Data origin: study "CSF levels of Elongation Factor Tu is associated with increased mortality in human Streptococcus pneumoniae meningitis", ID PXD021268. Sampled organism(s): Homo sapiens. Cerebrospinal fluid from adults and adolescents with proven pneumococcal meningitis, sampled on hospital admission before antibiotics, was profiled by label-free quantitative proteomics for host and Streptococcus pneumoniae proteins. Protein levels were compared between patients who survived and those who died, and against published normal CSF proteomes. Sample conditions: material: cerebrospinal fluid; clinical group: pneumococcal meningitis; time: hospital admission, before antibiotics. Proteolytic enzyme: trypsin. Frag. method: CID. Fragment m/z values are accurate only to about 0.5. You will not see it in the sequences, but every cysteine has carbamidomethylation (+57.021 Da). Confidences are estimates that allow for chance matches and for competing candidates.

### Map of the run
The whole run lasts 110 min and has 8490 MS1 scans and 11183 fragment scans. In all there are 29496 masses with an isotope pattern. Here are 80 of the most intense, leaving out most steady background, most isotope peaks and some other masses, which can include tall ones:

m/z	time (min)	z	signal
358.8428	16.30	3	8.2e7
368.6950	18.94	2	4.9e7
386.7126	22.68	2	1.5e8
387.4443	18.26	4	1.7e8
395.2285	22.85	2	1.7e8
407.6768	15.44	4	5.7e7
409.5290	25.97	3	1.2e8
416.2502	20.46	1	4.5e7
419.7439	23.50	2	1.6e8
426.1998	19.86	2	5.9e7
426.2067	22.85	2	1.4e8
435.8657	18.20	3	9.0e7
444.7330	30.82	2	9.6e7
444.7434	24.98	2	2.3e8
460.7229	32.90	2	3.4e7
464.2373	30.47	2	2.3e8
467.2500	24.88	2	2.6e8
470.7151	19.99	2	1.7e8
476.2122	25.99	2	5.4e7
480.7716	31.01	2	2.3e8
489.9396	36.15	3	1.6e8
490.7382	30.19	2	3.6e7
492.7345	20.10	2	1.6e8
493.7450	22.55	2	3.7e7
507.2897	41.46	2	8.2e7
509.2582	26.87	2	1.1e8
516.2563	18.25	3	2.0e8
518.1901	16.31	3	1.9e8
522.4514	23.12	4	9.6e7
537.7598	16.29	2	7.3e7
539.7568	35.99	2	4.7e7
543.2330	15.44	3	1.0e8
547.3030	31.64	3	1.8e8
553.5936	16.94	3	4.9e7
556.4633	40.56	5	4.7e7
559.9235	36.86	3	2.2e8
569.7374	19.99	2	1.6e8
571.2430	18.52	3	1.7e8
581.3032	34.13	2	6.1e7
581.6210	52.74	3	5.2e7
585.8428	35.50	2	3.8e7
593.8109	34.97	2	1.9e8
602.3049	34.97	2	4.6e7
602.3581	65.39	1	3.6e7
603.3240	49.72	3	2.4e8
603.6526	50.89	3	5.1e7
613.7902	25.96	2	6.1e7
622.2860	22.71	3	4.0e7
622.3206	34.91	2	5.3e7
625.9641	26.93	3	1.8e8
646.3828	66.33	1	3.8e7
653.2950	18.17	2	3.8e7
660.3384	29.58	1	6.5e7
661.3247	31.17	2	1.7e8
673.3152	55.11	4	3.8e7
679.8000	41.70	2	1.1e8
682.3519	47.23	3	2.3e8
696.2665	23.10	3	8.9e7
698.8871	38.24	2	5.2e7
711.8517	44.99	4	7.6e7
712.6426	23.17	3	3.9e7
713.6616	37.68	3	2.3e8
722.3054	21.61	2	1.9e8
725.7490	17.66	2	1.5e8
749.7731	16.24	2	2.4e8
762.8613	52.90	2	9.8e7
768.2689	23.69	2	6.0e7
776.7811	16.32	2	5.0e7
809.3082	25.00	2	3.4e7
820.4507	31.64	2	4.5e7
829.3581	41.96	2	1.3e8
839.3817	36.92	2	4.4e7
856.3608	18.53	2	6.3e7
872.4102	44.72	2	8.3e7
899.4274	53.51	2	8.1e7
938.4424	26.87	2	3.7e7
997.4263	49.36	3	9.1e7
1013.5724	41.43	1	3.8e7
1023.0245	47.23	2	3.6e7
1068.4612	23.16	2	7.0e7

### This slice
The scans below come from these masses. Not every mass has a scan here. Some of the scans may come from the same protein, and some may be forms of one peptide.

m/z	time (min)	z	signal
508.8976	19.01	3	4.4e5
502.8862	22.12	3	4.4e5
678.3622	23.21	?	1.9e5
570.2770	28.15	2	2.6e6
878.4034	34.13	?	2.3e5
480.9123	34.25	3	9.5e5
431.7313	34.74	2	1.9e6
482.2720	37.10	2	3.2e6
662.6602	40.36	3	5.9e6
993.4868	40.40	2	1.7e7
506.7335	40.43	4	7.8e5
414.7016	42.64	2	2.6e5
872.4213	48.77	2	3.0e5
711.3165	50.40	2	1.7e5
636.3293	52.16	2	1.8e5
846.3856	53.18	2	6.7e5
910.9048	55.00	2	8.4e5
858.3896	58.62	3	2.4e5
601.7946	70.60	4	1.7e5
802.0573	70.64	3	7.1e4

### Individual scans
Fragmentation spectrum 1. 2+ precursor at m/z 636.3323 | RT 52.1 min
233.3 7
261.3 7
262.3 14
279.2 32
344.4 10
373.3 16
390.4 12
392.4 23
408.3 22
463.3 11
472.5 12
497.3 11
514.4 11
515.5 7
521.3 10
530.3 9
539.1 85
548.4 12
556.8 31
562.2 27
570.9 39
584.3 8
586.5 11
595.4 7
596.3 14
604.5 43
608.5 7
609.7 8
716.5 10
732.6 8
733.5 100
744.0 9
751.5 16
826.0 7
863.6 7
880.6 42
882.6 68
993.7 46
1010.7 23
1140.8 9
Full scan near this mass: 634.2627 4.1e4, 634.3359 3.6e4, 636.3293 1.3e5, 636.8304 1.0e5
First choice: FNKPFVFLM[Oxidation]I
Estimated probability: 99%
Matched peaks:
  279.2 y2 +M[Oxidation]I
  392.4 y3 +L
  882.6 y7
  1010.7 y8 +K
  262.3 b2 +FN
  390.4 b3 +K
  733.5 b6 +PFV
  880.6 b7 +F
  993.7 b8 +L
  1140.8 b9 +M[Oxidation]
  570.9 b9^2
  261.3 y2-H2O
  521.3 y4-H2O
  373.3 b3-NH3
  716.5 b6-NH3
  863.6 b7-NH3

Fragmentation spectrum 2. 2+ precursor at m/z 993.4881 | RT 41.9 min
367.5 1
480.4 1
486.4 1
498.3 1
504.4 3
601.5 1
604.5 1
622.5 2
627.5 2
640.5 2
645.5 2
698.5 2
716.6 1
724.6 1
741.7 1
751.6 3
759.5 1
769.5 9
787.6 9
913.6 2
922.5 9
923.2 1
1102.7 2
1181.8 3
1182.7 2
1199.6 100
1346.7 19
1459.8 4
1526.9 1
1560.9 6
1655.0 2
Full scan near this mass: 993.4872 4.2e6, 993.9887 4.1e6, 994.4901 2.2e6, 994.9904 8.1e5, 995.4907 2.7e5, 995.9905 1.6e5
First choice: AAPSVTLFPPSSEELQANK
Estimated probability: 90%
Matched peaks:
  1199.6 y11
  1346.7 y12 +F
  1459.8 y13 +L
  1560.9 y14 +T
  922.5 y17^2 +PSV
  787.6 b8
  1526.9 b15
  1655.0 b16 +Q
  1181.8 y11-H2O
  769.5 b8-H2O

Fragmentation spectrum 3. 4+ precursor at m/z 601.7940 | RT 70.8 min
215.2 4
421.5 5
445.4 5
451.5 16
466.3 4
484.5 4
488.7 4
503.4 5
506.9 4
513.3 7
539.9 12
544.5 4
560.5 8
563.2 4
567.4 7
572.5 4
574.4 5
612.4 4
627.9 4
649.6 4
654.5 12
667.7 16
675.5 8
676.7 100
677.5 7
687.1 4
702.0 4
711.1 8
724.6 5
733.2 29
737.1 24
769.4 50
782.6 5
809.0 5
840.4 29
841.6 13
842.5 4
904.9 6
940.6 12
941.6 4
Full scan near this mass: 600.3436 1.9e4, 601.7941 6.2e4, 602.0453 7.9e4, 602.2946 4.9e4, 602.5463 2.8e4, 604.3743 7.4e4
First choice: VPTADLEDVLPLAEDITNILSK with a calcium ion in place of two protons (+37.947 Da) (unlocalised)
Estimated probability: 40%
Runners-up: anything else (60%)
Matched peaks:
  574.4 y5
  675.5 y6 +T
  627.9 y11^2
  676.7 y12^2 +P
  733.2 y13^2 +L
  782.6 y14^2 +V
  840.4 y15^2 +D
  484.5 b5
  940.6 b9
  809.0 b15^2
  466.3 b5-H2O

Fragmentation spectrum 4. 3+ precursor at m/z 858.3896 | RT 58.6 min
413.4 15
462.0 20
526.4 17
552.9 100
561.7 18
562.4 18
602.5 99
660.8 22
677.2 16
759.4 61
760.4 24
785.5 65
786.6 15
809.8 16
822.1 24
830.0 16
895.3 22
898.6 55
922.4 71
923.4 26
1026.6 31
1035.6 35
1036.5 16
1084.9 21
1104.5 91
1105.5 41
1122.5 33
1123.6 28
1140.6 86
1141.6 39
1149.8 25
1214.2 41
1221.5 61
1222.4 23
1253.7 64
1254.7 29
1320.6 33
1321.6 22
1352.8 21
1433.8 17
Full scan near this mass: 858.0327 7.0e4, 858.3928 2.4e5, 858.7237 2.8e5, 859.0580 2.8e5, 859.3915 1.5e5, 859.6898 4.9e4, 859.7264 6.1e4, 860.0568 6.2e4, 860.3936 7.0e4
First choice: unidentified

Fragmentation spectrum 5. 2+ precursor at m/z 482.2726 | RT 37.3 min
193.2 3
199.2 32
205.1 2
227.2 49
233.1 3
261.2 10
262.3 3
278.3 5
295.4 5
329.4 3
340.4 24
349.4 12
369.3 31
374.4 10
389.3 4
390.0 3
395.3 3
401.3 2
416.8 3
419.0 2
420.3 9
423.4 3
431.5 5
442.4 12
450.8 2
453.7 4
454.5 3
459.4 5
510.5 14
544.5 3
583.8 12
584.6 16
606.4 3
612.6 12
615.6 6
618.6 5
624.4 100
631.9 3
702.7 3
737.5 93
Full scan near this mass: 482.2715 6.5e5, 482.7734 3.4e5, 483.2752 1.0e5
First choice: IFLQVTSR
Estimated probability: 30%
Runners-up: FLGLALSSR (5%); anything else (65%)
More than one peptide fits the precursor and some of the fragments.
Matched peaks (first sequence):
  261.2 b2 +IF
  374.4 b3 +L
  233.1 a2

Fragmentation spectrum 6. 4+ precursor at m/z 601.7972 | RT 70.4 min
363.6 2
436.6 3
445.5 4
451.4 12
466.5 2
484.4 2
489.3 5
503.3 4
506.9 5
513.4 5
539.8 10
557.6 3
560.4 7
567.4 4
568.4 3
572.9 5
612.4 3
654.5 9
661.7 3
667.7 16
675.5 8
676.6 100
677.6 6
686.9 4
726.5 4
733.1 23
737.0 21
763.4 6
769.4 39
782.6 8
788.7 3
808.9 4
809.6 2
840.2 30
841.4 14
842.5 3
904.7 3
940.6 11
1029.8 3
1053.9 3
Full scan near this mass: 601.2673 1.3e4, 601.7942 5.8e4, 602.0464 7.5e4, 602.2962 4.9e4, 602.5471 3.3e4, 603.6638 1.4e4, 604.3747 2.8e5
First choice: VPTADLEDVLPLAEDITNILSK with a potassium ion in place of a proton (+37.956 Da); the site is not settled
Estimated probability: 40%
Runners-up: anything else (60%)
Matched peaks:
  675.5 y6
  788.7 y7 +I
  676.6 y12^2
  733.1 y13^2 +L
  782.6 y14^2 +V
  840.2 y15^2 +D
  904.7 y16^2 +E
  484.4 b5
  726.5 b7 +LE
  940.6 b9 +DV
  808.9 b15^2
  1029.8 b19^2
  667.7 y12-H2O^2 or b13^2

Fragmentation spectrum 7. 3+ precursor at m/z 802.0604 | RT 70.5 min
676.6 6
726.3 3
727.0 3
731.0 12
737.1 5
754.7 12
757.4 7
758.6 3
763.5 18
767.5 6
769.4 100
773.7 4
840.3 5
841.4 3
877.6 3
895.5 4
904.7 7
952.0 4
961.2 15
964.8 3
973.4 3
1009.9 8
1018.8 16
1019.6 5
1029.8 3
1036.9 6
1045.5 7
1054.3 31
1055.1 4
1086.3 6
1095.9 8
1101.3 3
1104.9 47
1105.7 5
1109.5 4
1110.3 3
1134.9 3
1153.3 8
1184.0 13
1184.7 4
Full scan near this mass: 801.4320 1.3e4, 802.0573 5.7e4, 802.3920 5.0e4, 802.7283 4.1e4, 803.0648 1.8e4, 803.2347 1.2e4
First choice: VPTADLEDVLPLAEDITNILSK plus a potassium ion in place of a proton (+37.956 Da), site not determined
Estimated probability: 40%
Runners-up: anything else (60%)
Matched peaks:
  763.5 y14^2
  961.2 y17^2 +LED[Cation:K]
  1018.8 y18^2 +D
  1054.3 y19^2 +A
  1104.9 y20^2 +T
  726.3 b7
  754.7 y14-H2O^2
  1009.9 y18-H2O^2 or y18-NH3^2

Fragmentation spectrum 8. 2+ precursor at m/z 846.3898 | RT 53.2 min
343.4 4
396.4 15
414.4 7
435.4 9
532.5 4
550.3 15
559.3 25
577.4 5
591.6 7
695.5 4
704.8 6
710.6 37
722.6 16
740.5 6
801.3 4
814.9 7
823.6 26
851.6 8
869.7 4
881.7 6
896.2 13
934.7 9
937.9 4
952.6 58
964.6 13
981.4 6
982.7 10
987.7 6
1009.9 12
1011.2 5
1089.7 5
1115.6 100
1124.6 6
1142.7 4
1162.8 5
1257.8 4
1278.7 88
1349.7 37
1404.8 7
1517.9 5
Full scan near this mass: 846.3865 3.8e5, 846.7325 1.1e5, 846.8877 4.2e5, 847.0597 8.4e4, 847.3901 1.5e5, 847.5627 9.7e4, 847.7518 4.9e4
First choice: AGTLAYYEICDFLR
Estimated probability: 99%
Matched peaks:
  435.4 y3 +FLR
  550.3 y4 +D
  710.6 y5 +C
  823.6 y6 +I
  952.6 y7 +E
  1115.6 y8 +Y
  1278.7 y9 +Y
  1349.7 y10 +A
  343.4 b4
  414.4 b5 +A
  577.4 b6 +Y
  740.5 b7 +Y
  869.7 b8 +E
  982.7 b9 +I
  1142.7 b10 +C
  1257.8 b11 +D
  1404.8 b12 +F
  1517.9 b13 +L
  532.5 y4-H2O
  934.7 y7-H2O
  396.4 b5-H2O
  559.3 b6-H2O
  722.6 b7-H2O
  851.6 b8-H2O
  964.6 b9-H2O
  1124.6 b10-H2O

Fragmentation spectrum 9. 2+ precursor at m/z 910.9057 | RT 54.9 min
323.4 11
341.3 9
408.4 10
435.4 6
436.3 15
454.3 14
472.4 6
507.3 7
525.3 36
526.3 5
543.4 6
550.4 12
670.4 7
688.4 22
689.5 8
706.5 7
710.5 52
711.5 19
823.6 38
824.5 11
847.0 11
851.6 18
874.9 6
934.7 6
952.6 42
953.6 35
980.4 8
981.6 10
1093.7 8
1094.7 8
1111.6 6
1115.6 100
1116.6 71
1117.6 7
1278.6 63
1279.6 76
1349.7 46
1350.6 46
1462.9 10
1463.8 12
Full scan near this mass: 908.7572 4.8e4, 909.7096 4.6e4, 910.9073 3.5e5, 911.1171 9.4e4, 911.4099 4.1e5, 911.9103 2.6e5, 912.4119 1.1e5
Relative to scan 8, the neutral mass is about 129.03 Da heavier. Recurring here: scan 8's y3, y4, y5, y6, y7, y8, y9 and y10. Shifted by that mass: scan 8's b4 to 472.4 (b5 here), b5 to 543.4 (b6 here), b6 to 706.5 (b7 here), b9 to 1111.6 (b10 here).
First choice: EAGTLAYYEICDFLR
Estimated probability: 99%
Matched peaks:
  435.4 y3 +FLR
  550.4 y4 +D
  710.5 y5 +C
  823.6 y6 +I
  952.6 y7 +E
  1115.6 y8 +Y
  1278.6 y9 +Y
  1349.7 y10 +A
  1462.9 y11 +L
  472.4 b5
  543.4 b6 +A
  706.5 b7 +Y
  1111.6 b10 +YEI
  934.7 y7-H2O
  341.3 b4-H2O
  454.3 b5-H2O
  525.3 b6-H2O
  688.4 b7-H2O
  851.6 b8-H2O
  1093.7 b10-H2O
  1094.7 b10-NH3
  526.3 b6-H2O M+1
  711.5 y5 M+1
  824.5 y6 M+1
  1116.6 y8 M+1
  1350.6 y10 M+1

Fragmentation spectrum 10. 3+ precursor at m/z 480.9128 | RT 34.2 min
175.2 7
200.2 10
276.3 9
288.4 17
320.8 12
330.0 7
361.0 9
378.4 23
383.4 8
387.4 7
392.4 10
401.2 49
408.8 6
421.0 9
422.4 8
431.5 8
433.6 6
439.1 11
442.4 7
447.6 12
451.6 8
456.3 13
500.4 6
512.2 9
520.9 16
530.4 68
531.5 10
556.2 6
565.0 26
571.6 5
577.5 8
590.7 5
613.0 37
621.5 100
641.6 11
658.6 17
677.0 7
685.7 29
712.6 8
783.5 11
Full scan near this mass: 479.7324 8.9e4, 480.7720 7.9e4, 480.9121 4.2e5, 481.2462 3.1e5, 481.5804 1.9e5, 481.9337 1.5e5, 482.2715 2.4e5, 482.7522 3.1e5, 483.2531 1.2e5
First choice: AQIHEGFQELLR
Estimated probability: 99%
Matched peaks:
  175.2 y1 +R
  288.4 y2 +L
  401.2 y3 +L
  530.4 y4 +E
  658.6 y5 +Q
  330.0 y5^2
  565.0 y9^2
  621.5 y10^2 +I
  685.7 y11^2 +Q
  200.2 b2 +AQ
  783.5 b7
  392.4 b7^2
  456.3 b8^2 +Q
  520.9 b9^2 +E
  577.5 b10^2 +L
  641.6 y5-NH3
  447.6 b8-H2O^2
  422.4 a4
  531.5 y4 M+1

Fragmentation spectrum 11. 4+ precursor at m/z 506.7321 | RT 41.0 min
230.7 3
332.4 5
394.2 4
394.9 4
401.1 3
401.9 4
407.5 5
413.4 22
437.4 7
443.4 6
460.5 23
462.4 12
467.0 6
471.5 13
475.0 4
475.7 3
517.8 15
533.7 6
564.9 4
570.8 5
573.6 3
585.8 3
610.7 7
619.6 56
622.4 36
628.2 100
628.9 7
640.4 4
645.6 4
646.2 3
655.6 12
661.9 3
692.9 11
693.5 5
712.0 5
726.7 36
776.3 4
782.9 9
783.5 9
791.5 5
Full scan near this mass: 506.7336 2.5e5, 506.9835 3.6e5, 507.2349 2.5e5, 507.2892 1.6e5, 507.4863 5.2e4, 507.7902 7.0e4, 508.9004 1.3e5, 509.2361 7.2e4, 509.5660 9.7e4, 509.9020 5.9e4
First choice: AAPSVTLFPPSSEELQANK + a calcium ion in place of two protons (+37.947 Da) (site open)
Estimated probability: 40%
Runners-up: anything else (60%)
Matched peaks:
  460.5 y4
  570.8 y10^2
  619.6 y11^2 +P
  692.9 y12^2 +F
  640.4 b7
  726.7 b14^2
  782.9 b15^2 +L
  622.4 b7-H2O

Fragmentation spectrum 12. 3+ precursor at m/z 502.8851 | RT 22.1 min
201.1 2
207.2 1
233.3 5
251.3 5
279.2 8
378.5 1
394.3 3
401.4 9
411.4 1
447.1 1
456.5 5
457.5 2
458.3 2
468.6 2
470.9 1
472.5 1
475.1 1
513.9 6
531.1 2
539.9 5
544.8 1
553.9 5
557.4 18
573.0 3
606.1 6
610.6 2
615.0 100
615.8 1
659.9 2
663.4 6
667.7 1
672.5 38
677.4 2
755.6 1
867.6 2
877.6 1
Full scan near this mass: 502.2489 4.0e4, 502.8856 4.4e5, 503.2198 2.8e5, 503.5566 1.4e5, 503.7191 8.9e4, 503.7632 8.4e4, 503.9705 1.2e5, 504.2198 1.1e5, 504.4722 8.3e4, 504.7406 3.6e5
First choice: YDDSDRPSGIPER
Estimated probability: 99%
Matched peaks:
  401.4 y3 +PER
  456.5 y8^2
  513.9 y9^2 +D
  557.4 y10^2 +S
  615.0 y11^2 +D
  672.5 y12^2 +D
  279.2 b2 +YD
  394.3 b3 +D
  553.9 b10^2
  606.1 y11-H2O^2
  663.4 y12-H2O^2
  251.3 a2

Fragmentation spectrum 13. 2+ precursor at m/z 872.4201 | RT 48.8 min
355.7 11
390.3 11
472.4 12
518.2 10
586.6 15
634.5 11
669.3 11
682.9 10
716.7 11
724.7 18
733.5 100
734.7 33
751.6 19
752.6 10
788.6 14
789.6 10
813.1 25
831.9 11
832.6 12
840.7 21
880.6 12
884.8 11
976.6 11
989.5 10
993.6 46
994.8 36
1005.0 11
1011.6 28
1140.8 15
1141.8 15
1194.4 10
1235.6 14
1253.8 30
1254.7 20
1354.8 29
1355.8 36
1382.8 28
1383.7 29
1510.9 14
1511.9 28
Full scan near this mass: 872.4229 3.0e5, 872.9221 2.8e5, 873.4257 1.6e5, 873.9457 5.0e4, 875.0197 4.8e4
Against scan 1, the neutral mass is about 472.18 Da heavier. Shared peaks include scan 1's b3, b6, b7, b8 and b9. Shifted by that mass: scan 1's y2 to 751.6 (y6 here), y7 to 1354.8 (y11 here).
First choice: FNKPFVFLM[Oxidation]IEQNT
Estimated probability: 99%
Matched peaks:
  751.6 y6
  1011.6 y8 +FL
  1354.8 y11 +PFV
  390.3 b3 +FNK
  634.5 b5 +PF
  733.5 b6 +V
  880.6 b7 +F
  993.6 b8 +L
  1140.8 b9 +M[Oxidation]
  1253.8 b10 +I
  1382.8 b11 +E
  1510.9 b12 +Q
  813.1 b13^2 +N
  976.6 b8-NH3
  734.7 b6 M+1
  752.6 y6 M+1
  994.8 b8 M+1
  1254.7 b10 M+1
  1383.7 b11 M+1

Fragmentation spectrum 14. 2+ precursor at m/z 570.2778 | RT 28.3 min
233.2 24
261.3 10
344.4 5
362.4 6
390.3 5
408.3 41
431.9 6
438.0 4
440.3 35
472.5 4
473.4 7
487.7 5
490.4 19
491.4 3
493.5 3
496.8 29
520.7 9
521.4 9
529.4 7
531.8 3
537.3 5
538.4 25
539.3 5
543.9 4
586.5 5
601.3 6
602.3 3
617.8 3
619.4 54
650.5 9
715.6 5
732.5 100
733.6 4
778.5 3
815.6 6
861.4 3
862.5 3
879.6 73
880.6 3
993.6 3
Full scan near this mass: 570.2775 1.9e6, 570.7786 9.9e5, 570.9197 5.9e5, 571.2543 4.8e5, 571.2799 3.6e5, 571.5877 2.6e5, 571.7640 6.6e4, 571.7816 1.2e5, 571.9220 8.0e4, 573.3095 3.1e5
First choice: FLM[Oxidation]IEQNTK
Estimated probability: 99%
Matched peaks:
  362.4 y3 +NTK
  490.4 y4 +Q
  619.4 y5 +E
  732.5 y6 +I
  879.6 y7 +M[Oxidation]
  440.3 y7^2
  496.8 y8^2 +L
  261.3 b2 +FL
  408.3 b3 +M[Oxidation]
  521.4 b4 +I
  650.5 b5 +E
  778.5 b6 +Q
  993.6 b8 +NT
  344.4 y3-H2O
  472.5 y4-H2O
  473.4 y4-NH3
  601.3 y5-H2O
  390.3 b3-H2O
  233.2 a2
  493.5 a4
  491.4 y4 M+1
  733.6 y6 M+1
  880.6 y7 M+1

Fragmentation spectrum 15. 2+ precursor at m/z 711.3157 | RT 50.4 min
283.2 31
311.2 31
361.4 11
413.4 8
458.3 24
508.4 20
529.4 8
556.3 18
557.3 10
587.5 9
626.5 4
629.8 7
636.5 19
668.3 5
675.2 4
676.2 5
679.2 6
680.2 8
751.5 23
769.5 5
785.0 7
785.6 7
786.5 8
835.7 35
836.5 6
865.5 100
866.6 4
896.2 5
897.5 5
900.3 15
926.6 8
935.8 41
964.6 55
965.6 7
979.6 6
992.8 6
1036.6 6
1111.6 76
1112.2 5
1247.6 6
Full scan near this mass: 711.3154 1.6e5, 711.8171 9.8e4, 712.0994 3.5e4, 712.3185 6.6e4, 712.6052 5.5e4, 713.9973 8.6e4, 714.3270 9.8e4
First choice: YFFVNDQFWR
Estimated probability: 99%
Matched peaks:
  361.4 y2 +WR
  508.4 y3 +F
  636.5 y4 +Q
  751.5 y5 +D
  865.5 y6 +N
  964.6 y7 +V
  1111.6 y8 +F
  556.3 y8^2
  629.8 y9^2 +F
  311.2 b2 +YF
  458.3 b3 +F
  786.5 b6 +VND
  1247.6 b9 +QFW
  769.5 b6-NH3
  897.5 b7-NH3
  283.2 a2
  529.4 a4
  866.6 y6 M+1
  965.6 y7 M+1

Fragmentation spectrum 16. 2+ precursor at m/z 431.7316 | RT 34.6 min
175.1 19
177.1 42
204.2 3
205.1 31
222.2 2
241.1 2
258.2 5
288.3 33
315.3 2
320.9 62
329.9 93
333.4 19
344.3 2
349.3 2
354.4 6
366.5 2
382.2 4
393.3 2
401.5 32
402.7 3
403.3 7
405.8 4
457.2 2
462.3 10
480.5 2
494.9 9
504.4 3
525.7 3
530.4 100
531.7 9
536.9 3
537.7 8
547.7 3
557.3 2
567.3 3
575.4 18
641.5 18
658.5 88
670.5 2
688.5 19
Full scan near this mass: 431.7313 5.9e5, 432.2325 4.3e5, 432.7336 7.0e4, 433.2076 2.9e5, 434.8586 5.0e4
Compared with scan 10, the neutral mass is about 578.27 Da lighter. The peaks in common include that scan's y1, y2, y3, y4, y5 and y5^2. Shifted by that mass: scan 10's b7 to 205.1 (b2 here).
First choice: GFQELLR
Estimated probability: 99%
Matched peaks:
  175.1 y1 +R
  288.3 y2 +L
  401.5 y3 +L
  530.4 y4 +E
  658.5 y5 +Q
  329.9 y5^2
  403.3 y6^2 +F
  205.1 b2 +GF
  333.4 b3 +Q
  462.3 b4 +E
  575.4 b5 +L
  688.5 b6 +L
  641.5 y5-NH3
  315.3 b3-H2O
  557.3 b5-H2O
  670.5 b6-H2O
  177.1 a2

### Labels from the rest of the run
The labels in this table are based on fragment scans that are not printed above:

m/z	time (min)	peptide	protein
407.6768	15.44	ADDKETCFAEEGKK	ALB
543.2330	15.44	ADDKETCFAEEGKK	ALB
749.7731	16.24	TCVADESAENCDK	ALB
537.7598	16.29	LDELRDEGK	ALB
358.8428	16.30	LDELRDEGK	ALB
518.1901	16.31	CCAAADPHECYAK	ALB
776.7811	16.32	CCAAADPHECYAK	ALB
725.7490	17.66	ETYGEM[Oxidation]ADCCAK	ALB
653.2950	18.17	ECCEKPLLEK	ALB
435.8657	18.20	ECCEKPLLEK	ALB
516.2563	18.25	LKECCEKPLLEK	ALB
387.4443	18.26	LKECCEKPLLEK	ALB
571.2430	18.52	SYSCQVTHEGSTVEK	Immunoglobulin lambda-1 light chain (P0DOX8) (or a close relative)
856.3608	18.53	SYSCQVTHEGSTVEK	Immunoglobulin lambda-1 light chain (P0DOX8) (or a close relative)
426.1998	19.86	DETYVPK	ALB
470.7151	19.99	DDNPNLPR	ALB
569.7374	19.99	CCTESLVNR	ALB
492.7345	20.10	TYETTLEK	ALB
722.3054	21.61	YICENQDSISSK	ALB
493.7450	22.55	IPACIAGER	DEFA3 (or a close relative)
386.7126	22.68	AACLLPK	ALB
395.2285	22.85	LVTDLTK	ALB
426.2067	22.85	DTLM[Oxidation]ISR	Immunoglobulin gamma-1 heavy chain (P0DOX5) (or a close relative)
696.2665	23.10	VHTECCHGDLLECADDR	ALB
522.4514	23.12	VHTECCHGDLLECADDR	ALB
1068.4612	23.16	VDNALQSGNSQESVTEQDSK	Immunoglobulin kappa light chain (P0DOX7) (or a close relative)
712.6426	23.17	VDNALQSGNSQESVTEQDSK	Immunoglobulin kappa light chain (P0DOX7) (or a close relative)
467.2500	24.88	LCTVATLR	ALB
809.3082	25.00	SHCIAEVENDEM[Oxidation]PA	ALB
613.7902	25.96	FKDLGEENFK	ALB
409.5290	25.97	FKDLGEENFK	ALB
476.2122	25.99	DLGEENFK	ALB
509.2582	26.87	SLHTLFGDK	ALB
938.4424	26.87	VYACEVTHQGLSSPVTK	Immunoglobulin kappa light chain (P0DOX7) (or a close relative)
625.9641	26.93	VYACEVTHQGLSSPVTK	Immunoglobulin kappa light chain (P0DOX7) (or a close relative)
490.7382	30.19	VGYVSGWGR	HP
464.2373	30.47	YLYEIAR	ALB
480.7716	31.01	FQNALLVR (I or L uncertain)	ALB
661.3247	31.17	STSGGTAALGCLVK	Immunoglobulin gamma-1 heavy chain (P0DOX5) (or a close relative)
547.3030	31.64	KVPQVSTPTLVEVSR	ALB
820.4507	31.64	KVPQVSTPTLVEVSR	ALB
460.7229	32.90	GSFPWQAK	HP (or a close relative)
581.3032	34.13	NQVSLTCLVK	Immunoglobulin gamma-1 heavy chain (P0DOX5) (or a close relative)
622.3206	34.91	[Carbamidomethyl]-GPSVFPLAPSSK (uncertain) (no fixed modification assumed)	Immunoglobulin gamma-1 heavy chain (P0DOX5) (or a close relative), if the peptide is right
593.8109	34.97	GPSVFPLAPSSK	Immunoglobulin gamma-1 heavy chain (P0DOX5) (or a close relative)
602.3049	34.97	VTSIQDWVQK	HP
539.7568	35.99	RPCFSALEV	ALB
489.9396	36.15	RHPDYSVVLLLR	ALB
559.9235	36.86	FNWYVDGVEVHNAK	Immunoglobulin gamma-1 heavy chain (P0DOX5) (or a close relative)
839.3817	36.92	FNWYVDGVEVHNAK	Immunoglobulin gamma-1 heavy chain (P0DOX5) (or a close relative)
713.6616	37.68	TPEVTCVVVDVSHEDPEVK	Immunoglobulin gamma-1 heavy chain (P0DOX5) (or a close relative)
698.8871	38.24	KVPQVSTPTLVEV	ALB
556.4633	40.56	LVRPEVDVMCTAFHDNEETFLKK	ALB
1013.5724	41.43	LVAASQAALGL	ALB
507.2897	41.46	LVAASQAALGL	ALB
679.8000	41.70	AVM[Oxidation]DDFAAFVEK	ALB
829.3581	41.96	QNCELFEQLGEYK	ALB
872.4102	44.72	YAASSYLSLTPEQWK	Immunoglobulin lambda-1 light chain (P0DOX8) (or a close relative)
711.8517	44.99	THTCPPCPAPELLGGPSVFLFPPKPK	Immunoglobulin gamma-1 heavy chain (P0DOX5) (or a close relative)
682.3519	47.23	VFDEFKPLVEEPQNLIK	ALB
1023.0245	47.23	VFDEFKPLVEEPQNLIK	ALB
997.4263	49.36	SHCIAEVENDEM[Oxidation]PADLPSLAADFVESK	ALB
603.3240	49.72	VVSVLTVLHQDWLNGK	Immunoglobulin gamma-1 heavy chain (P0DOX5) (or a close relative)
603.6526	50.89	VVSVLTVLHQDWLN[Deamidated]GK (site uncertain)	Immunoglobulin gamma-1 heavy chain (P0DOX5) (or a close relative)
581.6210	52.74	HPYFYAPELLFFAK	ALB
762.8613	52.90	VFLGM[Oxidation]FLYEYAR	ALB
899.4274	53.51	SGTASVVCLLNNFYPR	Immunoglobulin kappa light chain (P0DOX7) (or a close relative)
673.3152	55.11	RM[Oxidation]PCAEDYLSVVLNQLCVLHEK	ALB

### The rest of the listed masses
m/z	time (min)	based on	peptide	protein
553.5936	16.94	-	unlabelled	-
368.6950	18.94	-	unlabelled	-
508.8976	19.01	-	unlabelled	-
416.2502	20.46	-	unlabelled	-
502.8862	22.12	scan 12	YDDSDRPSGIPER	IGLV3-21
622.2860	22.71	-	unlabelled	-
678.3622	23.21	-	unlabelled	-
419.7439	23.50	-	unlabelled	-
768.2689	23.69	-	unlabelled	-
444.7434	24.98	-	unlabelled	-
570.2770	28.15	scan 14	FLM[Oxidation]IEQNTK	SERPINA1
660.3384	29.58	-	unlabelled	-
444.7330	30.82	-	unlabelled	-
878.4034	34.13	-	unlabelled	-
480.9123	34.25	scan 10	AQIHEGFQELLR	SERPINA1
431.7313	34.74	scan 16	GFQELLR	SERPINA1
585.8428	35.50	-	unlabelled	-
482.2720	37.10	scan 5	IFLQVTSR (only a guess)	-
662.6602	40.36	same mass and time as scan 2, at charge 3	AAPSVTLFPPSSEELQANK	IGLC2 (or a close relative)
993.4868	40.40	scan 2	AAPSVTLFPPSSEELQANK	IGLC2 (or a close relative)
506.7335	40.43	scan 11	AAPSVTLFPPSSEELQANK with a calcium ion in place of two protons (+37.947 Da) (unlocalised) (only a guess)	IGLC2 (or a close relative), if the peptide is right
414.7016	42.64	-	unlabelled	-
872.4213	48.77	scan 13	FNKPFVFLM[Oxidation]IEQNT	SERPINA1
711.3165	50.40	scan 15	YFFVNDQFWR	MMP8
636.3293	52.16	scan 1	FNKPFVFLM[Oxidation]I	SERPINA1
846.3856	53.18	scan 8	AGTLAYYEICDFLR	CHI3L1
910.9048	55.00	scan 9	EAGTLAYYEICDFLR	CHI3L1
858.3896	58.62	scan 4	unlabelled	-
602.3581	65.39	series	likely a PEG-type polymer or detergent, in a series with steps of C2H4O	-
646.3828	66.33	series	likely a PEG-type polymer or detergent, in a series with steps of C2H4O	-
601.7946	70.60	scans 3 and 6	VPTADLEDVLPLAEDITNILSK with a calcium ion in place of two protons (+37.947 Da) (unlocalised) (only a guess)	GC, if the peptide is right
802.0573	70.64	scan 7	VPTADLEDVLPLAEDITNILSK + a potassium ion in place of a proton (+37.956 Da) (site open) (only a guess)	GC, if the peptide is right

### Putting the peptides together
- Scans 1, 10, 13, 14 and 16: 5 peptides of Alpha-1-antitrypsin (SERPINA1, P01009). These scans cover residues 114-125 and 390-404 of its 418 residues.
- Scans 8 and 9: 2 peptides of Chitinase-3-like protein 1 (CHI3L1, P36222). These scans cover residues 290-304 of its 383 residues.